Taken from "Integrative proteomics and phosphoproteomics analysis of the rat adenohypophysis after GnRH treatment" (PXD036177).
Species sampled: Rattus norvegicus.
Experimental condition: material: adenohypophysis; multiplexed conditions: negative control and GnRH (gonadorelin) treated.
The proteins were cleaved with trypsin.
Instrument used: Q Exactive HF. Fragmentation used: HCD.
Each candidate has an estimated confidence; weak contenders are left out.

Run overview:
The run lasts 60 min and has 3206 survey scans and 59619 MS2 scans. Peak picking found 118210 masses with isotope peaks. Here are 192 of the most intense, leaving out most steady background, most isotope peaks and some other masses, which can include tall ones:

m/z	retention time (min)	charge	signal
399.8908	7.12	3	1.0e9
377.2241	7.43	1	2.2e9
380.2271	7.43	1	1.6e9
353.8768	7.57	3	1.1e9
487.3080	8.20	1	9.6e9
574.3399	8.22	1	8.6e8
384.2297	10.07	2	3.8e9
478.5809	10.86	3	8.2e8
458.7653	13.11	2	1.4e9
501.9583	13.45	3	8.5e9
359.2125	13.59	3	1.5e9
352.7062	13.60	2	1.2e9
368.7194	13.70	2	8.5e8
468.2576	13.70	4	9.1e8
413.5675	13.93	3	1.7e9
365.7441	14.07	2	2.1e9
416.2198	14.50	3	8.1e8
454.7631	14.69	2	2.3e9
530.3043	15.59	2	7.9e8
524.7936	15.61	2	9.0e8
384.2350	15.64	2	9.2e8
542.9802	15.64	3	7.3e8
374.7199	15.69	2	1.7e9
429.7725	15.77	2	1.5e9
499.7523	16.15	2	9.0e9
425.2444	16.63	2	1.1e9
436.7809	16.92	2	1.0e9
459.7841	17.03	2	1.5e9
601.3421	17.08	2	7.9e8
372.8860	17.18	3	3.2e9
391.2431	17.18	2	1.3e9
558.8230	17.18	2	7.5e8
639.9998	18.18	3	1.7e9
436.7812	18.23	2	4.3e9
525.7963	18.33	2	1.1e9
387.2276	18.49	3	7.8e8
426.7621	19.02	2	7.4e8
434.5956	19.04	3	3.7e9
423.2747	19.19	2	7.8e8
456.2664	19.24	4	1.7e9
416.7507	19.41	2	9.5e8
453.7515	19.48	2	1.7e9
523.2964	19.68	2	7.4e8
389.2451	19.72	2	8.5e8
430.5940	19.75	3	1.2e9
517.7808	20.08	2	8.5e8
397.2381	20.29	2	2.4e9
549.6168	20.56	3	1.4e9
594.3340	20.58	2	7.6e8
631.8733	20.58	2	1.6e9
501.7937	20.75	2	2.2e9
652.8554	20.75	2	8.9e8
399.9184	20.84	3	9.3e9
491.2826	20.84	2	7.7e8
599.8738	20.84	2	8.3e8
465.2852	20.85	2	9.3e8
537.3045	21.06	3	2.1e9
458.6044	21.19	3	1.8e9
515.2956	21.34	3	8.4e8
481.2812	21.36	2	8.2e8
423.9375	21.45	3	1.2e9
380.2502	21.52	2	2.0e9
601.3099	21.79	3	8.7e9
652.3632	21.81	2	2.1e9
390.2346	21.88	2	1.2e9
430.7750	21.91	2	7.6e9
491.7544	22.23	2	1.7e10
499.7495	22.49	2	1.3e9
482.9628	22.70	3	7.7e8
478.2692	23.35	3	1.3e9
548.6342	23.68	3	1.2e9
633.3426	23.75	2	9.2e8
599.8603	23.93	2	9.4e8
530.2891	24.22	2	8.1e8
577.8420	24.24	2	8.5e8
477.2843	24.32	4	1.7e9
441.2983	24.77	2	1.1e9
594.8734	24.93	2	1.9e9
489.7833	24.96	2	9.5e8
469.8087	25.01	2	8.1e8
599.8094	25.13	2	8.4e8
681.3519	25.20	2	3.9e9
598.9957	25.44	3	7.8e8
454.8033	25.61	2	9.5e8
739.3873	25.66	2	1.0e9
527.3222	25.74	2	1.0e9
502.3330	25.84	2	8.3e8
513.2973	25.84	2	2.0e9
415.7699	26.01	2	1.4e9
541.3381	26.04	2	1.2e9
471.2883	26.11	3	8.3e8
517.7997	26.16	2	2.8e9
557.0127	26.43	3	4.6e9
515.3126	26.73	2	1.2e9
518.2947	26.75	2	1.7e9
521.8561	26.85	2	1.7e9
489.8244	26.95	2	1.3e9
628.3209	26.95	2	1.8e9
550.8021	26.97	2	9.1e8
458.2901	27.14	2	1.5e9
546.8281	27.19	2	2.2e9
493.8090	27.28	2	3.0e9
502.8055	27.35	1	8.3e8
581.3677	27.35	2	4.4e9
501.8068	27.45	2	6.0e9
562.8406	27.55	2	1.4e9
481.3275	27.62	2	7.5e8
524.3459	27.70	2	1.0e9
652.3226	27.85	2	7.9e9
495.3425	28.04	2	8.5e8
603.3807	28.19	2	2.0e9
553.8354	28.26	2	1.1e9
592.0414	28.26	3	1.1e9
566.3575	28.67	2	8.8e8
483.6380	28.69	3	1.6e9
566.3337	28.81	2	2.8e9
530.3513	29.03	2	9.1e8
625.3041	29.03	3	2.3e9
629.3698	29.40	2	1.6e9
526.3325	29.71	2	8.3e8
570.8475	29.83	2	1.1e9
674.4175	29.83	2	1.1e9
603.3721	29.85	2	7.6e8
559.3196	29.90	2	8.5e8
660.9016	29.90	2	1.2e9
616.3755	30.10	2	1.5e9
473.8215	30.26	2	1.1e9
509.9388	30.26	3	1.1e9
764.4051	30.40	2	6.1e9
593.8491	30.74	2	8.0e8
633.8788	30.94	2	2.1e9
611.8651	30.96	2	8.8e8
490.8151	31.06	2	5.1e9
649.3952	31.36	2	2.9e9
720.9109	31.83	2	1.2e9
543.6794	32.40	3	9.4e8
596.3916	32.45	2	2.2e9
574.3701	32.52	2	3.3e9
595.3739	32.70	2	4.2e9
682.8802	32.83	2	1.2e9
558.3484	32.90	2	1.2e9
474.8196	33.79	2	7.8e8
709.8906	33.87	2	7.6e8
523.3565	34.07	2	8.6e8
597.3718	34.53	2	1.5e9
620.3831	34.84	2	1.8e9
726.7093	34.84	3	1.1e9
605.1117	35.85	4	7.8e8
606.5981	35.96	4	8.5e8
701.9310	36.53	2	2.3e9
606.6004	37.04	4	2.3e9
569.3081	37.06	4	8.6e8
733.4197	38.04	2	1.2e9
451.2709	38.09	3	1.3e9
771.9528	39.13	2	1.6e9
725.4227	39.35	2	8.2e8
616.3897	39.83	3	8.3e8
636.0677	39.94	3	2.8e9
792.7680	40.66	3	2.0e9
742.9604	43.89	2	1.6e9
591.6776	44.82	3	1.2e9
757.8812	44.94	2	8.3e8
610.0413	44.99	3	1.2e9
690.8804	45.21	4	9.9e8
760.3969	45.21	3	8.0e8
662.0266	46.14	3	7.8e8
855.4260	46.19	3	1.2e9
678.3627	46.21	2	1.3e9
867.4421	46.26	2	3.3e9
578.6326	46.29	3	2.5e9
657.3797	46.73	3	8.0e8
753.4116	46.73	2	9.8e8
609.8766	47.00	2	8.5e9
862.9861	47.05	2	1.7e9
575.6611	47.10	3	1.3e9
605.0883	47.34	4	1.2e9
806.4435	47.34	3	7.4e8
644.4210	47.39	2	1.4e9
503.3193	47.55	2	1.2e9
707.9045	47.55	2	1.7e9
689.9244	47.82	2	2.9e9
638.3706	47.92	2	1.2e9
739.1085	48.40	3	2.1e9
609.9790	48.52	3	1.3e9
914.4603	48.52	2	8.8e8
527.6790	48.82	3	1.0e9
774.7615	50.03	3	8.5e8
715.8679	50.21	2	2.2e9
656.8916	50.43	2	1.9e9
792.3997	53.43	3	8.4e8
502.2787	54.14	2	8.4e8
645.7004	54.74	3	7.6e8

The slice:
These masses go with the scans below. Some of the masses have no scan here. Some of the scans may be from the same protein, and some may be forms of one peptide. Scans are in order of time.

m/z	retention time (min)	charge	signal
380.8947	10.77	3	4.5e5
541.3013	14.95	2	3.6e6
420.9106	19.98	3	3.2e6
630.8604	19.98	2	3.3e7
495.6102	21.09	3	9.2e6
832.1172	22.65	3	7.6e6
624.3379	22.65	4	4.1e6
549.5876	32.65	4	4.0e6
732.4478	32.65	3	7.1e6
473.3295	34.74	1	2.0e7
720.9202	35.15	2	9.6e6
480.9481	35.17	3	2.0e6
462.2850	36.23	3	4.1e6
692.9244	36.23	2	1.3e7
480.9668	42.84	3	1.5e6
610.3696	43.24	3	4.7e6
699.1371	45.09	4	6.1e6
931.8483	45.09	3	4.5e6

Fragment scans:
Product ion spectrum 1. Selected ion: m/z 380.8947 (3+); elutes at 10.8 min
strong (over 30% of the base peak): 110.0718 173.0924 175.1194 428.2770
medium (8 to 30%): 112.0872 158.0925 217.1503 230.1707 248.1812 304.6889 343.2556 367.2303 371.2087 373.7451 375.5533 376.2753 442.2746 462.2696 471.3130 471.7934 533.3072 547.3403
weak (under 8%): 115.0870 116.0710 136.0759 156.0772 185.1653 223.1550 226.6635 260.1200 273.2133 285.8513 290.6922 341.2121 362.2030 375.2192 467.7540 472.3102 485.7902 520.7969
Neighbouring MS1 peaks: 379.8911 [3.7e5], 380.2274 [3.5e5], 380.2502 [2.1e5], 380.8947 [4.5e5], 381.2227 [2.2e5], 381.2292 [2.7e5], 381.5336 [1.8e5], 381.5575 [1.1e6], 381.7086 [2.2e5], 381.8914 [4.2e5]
Interpreted peaks: 175.12 (y1); 462.27 (y4); 533.31 (y5); 343.26 (b1); 471.31 (b2); 304.69 (b3^2); 158.09 (y1-NH3); 375.22 (parent-NH3^3); 110.07 (immonium H); 112.09 (immonium R-NH3); 230.17 (intact tag)
Sequence: (tmt)-IQHATVSR - 70%; or none of these - 30%
Source protein: Sushi, nidogen and EGF-like domain-containing protein 1 (Sned1, Q5ZQU0), if the peptide is right

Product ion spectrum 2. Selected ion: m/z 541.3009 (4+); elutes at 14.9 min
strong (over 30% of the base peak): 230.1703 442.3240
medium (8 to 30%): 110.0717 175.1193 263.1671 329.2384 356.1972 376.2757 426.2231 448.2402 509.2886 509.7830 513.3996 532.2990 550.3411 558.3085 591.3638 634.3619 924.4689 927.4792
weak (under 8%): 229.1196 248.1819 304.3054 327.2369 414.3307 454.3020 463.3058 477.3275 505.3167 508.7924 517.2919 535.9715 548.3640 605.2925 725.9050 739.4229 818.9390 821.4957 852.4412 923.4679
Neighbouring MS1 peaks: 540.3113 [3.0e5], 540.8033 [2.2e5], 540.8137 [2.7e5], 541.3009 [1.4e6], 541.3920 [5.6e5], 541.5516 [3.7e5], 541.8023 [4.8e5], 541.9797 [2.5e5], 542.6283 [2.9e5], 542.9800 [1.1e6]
Interpreted peaks: 175.12 (y1); 263.17 (y4^2); 356.20 (y6^2); 558.31 (b3); 725.91 (b9^2); 818.94 (b11^2); 230.17 (intact tag)
Sequence: (tmt)-QAEPPK(tmt)PEDGEPPRR selected as M+1 - 45%; or none of these - 55%
Source protein: Proline-rich coiled-coil 2C (Prrc2c, A0ABK0LXS5), if the peptide is right

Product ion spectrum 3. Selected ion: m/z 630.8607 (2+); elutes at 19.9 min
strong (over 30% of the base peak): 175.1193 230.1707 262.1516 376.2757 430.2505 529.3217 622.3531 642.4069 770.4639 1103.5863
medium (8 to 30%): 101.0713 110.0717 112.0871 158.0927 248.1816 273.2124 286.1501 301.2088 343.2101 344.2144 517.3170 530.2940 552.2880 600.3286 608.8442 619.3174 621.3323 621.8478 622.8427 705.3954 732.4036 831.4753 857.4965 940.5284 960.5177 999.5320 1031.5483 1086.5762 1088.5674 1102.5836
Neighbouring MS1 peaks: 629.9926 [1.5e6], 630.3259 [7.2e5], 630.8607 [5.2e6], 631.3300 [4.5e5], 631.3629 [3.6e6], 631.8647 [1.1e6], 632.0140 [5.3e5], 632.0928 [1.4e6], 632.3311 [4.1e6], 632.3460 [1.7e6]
Interpreted peaks: 175.12 (y1); 619.32 (y5); 732.40 (y6); 831.48 (y7); 960.52 (y8); 301.21 (b1); 430.25 (b2); 529.32 (b3); 642.41 (b4); 770.46 (b5); 857.50 (b6); 158.09 (y1-NH3); 286.15 (y2-NH3); 940.53 (b7-H2O); 273.21 (a1); 621.85 (parent-H2O^2); 622.35 (parent-NH3^2); 101.07 (immonium Q); 112.09 (immonium R-NH3); 230.17 (intact tag)
Sequence: (tmt)-AEVLQSTQR - 99%
Source protein: Proline-rich coiled-coil 2C (Prrc2c, A0ABK0LXS5)

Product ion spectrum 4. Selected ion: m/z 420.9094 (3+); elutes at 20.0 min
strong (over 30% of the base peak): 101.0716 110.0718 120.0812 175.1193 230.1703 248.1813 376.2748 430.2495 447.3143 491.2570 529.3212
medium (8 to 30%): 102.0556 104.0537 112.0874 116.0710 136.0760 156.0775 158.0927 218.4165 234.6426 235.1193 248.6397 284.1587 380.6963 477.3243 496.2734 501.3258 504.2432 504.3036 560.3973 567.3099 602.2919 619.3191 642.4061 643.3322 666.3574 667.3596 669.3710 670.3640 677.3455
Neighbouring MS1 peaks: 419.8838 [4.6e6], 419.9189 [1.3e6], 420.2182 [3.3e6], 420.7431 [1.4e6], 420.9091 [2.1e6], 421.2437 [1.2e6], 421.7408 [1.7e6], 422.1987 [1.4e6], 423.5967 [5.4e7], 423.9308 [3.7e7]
The same neutral mass as scan 3, in a different charge state and at about the same time. Recurring here: that scan's b2, b3, b4, y1 and y5.
Interpreted peaks: 175.12 (y1); 491.26 (y4); 619.32 (y5); 430.25 (b2); 529.32 (b3); 642.41 (b4); 158.09 (y1-NH3); 602.29 (y5-NH3); 501.33 (a3); 101.07 (immonium Q); 102.06 (immonium E); 112.09 (immonium R-NH3); 230.17 (intact tag)
Sequence: (tmt)-AEVLQSTQR - 99%
Source protein: Proline-rich coiled-coil 2C (Prrc2c, A0ABK0LXS5)

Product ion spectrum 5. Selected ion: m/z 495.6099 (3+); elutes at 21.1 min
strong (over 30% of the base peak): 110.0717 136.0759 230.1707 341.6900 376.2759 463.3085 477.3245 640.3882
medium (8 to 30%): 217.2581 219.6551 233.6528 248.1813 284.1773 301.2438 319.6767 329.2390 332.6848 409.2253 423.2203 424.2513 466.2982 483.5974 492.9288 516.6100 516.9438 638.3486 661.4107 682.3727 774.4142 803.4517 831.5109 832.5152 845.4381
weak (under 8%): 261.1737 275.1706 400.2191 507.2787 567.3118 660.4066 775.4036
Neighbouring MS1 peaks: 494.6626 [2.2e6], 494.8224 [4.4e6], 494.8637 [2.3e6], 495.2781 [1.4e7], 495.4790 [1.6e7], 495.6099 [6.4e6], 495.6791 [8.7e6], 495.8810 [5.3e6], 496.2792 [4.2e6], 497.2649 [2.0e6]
Interpreted peaks: 376.28 (y1); 477.32 (y2); 640.39 (y3); 803.45 (y4); 329.24 (b1); 466.30 (b2); 233.65 (b2^2); 284.18 (b3^2); 682.37 (b4); 341.69 (b4^2); 845.44 (b5); 423.22 (b5^2); 275.17 (b3-H2O^2); 332.68 (b4-H2O^2); 301.24 (a1); 110.07 (immonium H); 136.08 (immonium Y); 230.17 (intact tag)
Sequence: (tmt)-VHTDYYTK(tmt) - 99%
Source protein: RNA polymerase II subunit A C-terminal domain phosphatase (Ctdp1, A0A0G2K0J7)

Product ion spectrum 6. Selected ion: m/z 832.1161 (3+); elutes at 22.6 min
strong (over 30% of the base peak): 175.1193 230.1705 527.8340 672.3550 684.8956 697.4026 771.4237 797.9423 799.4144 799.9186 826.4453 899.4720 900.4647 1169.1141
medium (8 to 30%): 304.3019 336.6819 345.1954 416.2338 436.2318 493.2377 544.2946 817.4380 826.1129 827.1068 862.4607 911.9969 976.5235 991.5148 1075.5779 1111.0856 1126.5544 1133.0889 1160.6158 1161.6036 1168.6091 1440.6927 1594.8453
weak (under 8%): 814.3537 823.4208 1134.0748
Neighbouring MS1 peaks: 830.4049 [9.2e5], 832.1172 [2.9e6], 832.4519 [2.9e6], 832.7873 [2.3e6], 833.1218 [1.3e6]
Interpreted peaks: 175.12 (y1); 697.40 (y7); 527.83 (y8^2); 684.90 (y11^2); 797.94 (y13^2); 862.46 (y14^2); 912.00 (y15^2); 345.20 (b1); 416.23 (b2); 544.29 (b3); 672.36 (b4); 771.42 (b5); 900.46 (b6); 1126.55 (b8); 1440.69 (b11); 899.47 (b12^2); 991.51 (b14^2); 1075.58 (b16^2); 1111.09 (b17^2); 1160.62 (b18^2); 826.11 (parent-H2O^3); 826.45 (parent-NH3^3); 230.17 (intact tag)
Sequence: (tmt)-DAQQVEPEGQEK(tmt)PSPAAVR - 99%
Source protein: Proline-rich coiled-coil 2C (Prrc2c, A0ABK0LXS5)

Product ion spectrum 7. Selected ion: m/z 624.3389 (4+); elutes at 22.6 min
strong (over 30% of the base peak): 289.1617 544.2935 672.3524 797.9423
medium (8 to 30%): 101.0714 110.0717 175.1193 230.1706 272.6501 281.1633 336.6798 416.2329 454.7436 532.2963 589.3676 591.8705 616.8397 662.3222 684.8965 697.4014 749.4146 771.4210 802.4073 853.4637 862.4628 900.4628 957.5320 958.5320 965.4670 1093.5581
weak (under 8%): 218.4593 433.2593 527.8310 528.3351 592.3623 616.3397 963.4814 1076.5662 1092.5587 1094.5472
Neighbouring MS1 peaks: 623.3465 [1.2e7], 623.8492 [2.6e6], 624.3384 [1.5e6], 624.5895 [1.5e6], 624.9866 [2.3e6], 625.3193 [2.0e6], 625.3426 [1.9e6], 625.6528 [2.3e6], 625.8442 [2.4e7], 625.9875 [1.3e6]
Same neutral mass as scan 6, in a different charge state and at about the same time. Recurring here: scan 6's b5, b6, y1, y7, y8^2, y11^2, y13^2 and y14^2.
Interpreted peaks: 175.12 (y1); 697.40 (y7); 527.83 (y8^2); 684.90 (y11^2); 749.41 (y12^2); 797.94 (y13^2); 532.30 (y13^3); 862.46 (y14^2); 416.23 (b2); 544.29 (b3); 672.35 (b4); 771.42 (b5); 900.46 (b6); 853.46 (y14-H2O^2); 101.07 (immonium Q); 230.17 (intact tag); 528.34 (y8^2 13C)
Sequence: (tmt)-DAQQVEPEGQEK(tmt)PSPAAVR - 99%
Source protein: Proline-rich coiled-coil 2C (Prrc2c, A0ABK0LXS5)

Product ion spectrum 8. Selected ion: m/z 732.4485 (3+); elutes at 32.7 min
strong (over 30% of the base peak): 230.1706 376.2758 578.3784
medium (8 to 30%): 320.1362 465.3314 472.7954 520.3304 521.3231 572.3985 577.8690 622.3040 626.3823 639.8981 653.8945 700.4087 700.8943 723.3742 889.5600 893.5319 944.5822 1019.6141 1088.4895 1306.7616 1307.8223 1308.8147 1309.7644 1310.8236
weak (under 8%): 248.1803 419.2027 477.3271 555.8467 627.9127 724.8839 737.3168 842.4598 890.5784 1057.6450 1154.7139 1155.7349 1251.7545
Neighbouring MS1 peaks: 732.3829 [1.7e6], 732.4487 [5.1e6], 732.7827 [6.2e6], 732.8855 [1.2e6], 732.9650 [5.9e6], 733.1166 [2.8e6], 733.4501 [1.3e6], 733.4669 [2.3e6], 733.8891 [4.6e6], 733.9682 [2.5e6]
Interpreted peaks: 376.28 (y1); 477.33 (y2); 578.38 (y3); 889.56 (y6); 1057.65 (y8); 1154.71 (y9); 1251.75 (y10); 626.38 (y10^2); 944.58 (b4); 472.80 (b4^2); 521.32 (b5^2); 1306.76 (b8); 653.89 (b8^2); 520.33 (y8-H2O^2); 230.17 (intact tag)
Sequence: (tmt)-VEEK(tmt)PPPAPTITTK(tmt) - 99%
Source protein: Proline-rich coiled-coil 2C (Prrc2c, A0ABK0LXS5)

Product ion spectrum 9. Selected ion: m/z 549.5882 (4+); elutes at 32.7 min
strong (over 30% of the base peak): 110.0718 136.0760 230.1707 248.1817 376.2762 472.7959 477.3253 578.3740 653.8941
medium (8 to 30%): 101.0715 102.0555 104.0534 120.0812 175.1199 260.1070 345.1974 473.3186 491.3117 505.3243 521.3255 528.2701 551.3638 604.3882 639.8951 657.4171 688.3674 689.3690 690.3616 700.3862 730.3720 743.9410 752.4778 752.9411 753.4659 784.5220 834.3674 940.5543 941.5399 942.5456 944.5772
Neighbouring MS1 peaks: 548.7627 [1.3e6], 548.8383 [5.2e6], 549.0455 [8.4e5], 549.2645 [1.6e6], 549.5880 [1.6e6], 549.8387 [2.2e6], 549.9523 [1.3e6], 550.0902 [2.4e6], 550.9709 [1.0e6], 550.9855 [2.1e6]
The same neutral mass as scan 8, in a different charge state and at about the same time. Recurring here: that scan's b4, b4^2, b5^2, b8^2, y1, y2 and y3.
Interpreted peaks: 376.28 (y1); 477.33 (y2); 578.37 (y3); 944.58 (b4); 472.80 (b4^2); 521.33 (b5^2); 653.89 (b8^2); 752.94 (b10^2); 743.94 (b10-H2O^2); 102.06 (immonium E); 230.17 (intact tag)
Sequence: (tmt)-VEEK(tmt)PPPAPTITTK(tmt) - 99%
Source protein: Proline-rich coiled-coil 2C (Prrc2c, A0ABK0LXS5)

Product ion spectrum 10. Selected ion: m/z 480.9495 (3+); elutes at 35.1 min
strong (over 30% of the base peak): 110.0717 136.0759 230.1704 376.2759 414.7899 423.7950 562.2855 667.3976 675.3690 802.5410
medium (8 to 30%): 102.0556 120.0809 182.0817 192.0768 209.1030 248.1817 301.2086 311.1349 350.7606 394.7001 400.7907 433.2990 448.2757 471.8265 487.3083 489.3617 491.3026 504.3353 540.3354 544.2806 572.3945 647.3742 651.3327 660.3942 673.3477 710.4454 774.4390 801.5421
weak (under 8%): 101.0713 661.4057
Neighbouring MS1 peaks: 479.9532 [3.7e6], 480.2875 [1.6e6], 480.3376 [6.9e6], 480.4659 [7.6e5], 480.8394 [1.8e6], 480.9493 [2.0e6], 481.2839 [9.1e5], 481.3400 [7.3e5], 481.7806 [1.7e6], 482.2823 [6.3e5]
Interpreted peaks: 376.28 (y1); 504.34 (y2); 667.40 (y3); 562.29 (b3); 675.37 (b4); 774.44 (b5); 487.31 (y2-NH3); 544.28 (b3-H2O); 647.37 (a4); 101.07 (immonium Q); 136.08 (immonium Y); 230.17 (intact tag)
Sequence: (tmt)-MNSIVYQK(tmt) - 99%
Source protein: Proline-rich coiled-coil 2C (Prrc2c, A0ABK0LXS5)

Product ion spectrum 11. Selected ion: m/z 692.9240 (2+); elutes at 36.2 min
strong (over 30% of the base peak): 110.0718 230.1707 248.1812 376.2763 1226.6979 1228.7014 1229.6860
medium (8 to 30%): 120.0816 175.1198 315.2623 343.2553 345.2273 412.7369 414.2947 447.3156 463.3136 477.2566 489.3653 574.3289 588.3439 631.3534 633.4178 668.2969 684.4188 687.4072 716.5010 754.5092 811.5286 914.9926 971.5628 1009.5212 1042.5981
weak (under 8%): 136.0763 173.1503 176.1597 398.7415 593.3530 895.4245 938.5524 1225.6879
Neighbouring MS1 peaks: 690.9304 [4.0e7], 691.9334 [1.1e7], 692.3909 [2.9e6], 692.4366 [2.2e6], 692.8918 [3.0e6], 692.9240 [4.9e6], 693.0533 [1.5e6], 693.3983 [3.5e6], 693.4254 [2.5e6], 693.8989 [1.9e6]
Interpreted peaks: 376.28 (y1); 447.32 (y2); 754.51 (y5); 811.53 (y6); 971.56 (y7); 1042.60 (y8); 343.26 (b1); 414.29 (b2); 574.33 (b3); 631.35 (b4); 315.26 (a1); 684.42 (parent-NH3^2); 230.17 (intact tag)
Sequence: (tmt)-IAC(cam)GPPLAK(tmt) - 99%
Source protein: Proline-rich coiled-coil 2C (Prrc2c, A0ABK0LXS5)

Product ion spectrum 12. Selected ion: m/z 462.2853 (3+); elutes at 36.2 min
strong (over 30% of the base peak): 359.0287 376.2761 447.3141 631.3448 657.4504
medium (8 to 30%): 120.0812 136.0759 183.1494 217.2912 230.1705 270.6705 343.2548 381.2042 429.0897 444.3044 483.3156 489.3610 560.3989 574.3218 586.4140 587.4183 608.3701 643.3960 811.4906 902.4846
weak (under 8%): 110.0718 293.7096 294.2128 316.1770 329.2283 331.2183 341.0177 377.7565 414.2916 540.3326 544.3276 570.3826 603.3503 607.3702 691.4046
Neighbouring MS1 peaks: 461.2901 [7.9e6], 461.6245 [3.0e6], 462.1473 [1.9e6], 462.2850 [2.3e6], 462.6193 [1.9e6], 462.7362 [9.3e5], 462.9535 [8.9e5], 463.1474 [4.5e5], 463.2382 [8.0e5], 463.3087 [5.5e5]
The same neutral mass as scan 11, in a different charge state and at about the same time. The peaks in common include scan 11's b1, b2, b3, b4, y1 and y2.
Interpreted peaks: 376.28 (y1); 447.31 (y2); 560.40 (y3); 657.45 (y4); 329.23 (y4^2); 377.76 (y5^2); 343.25 (b1); 414.29 (b2); 574.32 (b3); 631.34 (b4); 603.35 (a4); 230.17 (intact tag)
Sequence: (tmt)-IAC(cam)GPPLAK(tmt) - 99%
Source protein: Proline-rich coiled-coil 2C (Prrc2c, A0ABK0LXS5)

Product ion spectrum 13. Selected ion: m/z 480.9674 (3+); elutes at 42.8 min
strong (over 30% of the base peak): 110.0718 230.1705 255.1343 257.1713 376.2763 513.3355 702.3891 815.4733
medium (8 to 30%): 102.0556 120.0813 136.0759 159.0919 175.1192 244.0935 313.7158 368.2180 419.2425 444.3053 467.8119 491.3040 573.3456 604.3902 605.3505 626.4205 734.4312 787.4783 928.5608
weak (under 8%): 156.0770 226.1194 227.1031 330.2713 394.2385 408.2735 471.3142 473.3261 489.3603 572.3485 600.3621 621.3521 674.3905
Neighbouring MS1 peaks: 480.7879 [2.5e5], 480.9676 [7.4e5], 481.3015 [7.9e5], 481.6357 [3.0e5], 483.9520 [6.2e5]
Interpreted peaks: 376.28 (y1); 513.34 (y2); 257.17 (y2^2); 626.42 (y3); 313.72 (y3^2); 444.31 (b2); 573.35 (b3); 702.39 (b4); 815.47 (b5); 928.56 (b6); 674.39 (a4); 787.48 (a5); 102.06 (immonium E); 110.07 (immonium H); 230.17 (intact tag)
Sequence: (tmt)-TLEEILHK(tmt) - 99%
Source protein: Capping protein, Arp2/3 and myosin-I linker protein 3 (Carmil3, Q5XHY1)

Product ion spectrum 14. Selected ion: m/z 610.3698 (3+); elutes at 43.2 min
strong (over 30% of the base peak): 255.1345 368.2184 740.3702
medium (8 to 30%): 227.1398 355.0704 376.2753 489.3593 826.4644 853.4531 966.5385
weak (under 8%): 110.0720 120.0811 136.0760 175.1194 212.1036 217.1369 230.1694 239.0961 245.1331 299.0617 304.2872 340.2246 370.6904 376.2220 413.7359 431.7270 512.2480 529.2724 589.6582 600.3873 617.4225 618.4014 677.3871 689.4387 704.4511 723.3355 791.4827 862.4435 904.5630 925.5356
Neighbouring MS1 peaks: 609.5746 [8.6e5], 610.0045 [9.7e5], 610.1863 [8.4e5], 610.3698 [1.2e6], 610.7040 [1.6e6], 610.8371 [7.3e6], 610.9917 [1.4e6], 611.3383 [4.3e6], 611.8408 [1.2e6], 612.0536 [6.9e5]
Interpreted peaks: 376.28 (y1); 489.36 (y2); 617.42 (y3); 704.45 (y4); 791.48 (y5); 904.56 (y6); 826.46 (b8); 925.54 (b9); 600.39 (y3-NH3); 230.17 (intact tag)
Sequence: (tmt)-GGPLGTGGVLSSQIK(tmt) - 99%
Source protein: Intraflagellar transport 74 homolog (Chlamydomonas) (Ift74, F7FIM8)

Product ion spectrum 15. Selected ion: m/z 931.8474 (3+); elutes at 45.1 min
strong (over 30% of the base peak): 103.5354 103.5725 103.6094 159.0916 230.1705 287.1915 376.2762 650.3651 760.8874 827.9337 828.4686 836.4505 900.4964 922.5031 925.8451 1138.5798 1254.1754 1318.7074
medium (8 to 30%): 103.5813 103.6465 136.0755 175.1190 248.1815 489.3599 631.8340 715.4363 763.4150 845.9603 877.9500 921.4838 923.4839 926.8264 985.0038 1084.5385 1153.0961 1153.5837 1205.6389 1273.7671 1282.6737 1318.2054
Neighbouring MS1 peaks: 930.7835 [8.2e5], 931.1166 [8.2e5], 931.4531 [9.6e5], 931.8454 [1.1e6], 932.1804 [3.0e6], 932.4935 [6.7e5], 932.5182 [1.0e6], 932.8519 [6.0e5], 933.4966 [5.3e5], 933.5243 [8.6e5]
Interpreted peaks: 376.28 (y1); 489.36 (y2); 1273.77 (y10); 715.44 (y11^2); 828.47 (y13^2); 1205.64 (y20^2); 1254.18 (y21^2); 836.45 (y21^3); 287.19 (b1); 922.50 (b7); 1138.58 (b9); 760.89 (b12^2); 1153.10 (b20^2); 925.85 (parent-H2O^3); 159.09 (immonium W); 230.17 (intact tag)
Sequence: (tmt)-GPPPSWASEPERPSILSASELK(tmt) - 90%
Source protein: Proline-rich coiled-coil 2C (Prrc2c, A0ABK0LXS5)

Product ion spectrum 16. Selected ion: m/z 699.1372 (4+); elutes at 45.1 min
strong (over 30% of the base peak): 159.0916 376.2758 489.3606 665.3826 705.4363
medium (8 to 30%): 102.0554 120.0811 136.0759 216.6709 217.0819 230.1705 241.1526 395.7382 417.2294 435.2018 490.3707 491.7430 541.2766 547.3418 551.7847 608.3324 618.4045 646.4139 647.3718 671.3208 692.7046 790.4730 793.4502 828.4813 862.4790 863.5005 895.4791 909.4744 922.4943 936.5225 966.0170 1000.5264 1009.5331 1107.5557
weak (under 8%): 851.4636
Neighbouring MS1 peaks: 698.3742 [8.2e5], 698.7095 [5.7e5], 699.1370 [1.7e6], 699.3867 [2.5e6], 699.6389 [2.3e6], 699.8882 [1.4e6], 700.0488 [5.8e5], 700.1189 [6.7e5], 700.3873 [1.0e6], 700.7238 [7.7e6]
The same neutral mass as scan 15, in a different charge state and at about the same time. Recurring here: scan 15's b7, y1, y2 and y13^2.
Interpreted peaks: 376.28 (y1); 489.36 (y2); 618.40 (y3); 705.44 (y4); 863.50 (y6); 828.48 (y13^2); 936.52 (y15^2); 665.38 (b5); 851.46 (b6); 922.49 (b7); 1009.53 (b8); 909.47 (b15^2); 966.02 (b16^2); 647.37 (b5-H2O); 1000.53 (b17-H2O^2); 217.08 (SE internal); 102.06 (immonium E); 159.09 (immonium W); 230.17 (intact tag)
Sequence: (tmt)-GPPPSWASEPERPSILSASELK(tmt) - 99%
Source protein: Proline-rich coiled-coil 2C (Prrc2c, A0ABK0LXS5)

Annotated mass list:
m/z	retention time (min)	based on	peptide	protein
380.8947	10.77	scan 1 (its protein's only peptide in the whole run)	(tmt)-IQHATVSR (uncertain)	Sned1, if the peptide is right (rests on one peptide)
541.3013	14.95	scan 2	(tmt)-QAEPPK(tmt)PEDGEPPRR selected as M+1 (only a guess)	Prrc2c, if the peptide is right
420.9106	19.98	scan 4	(tmt)-AEVLQSTQR	Prrc2c
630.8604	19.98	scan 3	(tmt)-AEVLQSTQR	Prrc2c
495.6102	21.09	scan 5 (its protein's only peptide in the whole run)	(tmt)-VHTDYYTK(tmt)	Ctdp1 (rests on one peptide)
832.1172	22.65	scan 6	(tmt)-DAQQVEPEGQEK(tmt)PSPAAVR	Prrc2c
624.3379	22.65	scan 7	(tmt)-DAQQVEPEGQEK(tmt)PSPAAVR	Prrc2c
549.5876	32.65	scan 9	(tmt)-VEEK(tmt)PPPAPTITTK(tmt)	Prrc2c
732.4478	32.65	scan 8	(tmt)-VEEK(tmt)PPPAPTITTK(tmt)	Prrc2c
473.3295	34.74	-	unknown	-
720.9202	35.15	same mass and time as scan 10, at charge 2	(tmt)-MNSIVYQK(tmt)	Prrc2c
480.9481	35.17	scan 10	(tmt)-MNSIVYQK(tmt)	Prrc2c
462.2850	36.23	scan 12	(tmt)-IAC(cam)GPPLAK(tmt)	Prrc2c
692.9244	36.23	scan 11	(tmt)-IAC(cam)GPPLAK(tmt)	Prrc2c
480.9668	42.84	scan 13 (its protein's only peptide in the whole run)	(tmt)-TLEEILHK(tmt)	Carmil3 (rests on one peptide)
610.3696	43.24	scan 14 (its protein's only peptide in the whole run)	(tmt)-GGPLGTGGVLSSQIK(tmt)	Ift74 (rests on one peptide)
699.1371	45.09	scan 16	(tmt)-GPPPSWASEPERPSILSASELK(tmt)	Prrc2c
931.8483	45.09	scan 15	(tmt)-GPPPSWASEPERPSILSASELK(tmt)	Prrc2c

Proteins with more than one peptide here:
- Scans 3, 4, 6, 7, 8, 9, 10, 11, 12, 15 and 16: 6 peptides of Proline-rich coiled-coil 2C (Prrc2c, A0ABK0LXS5). These scans cover residues 220-228, 281-302, 2094-2112, 2671-2678, 2785-2793 and 2832-2845 of its 2864 residues. Scan 2 may belong here too.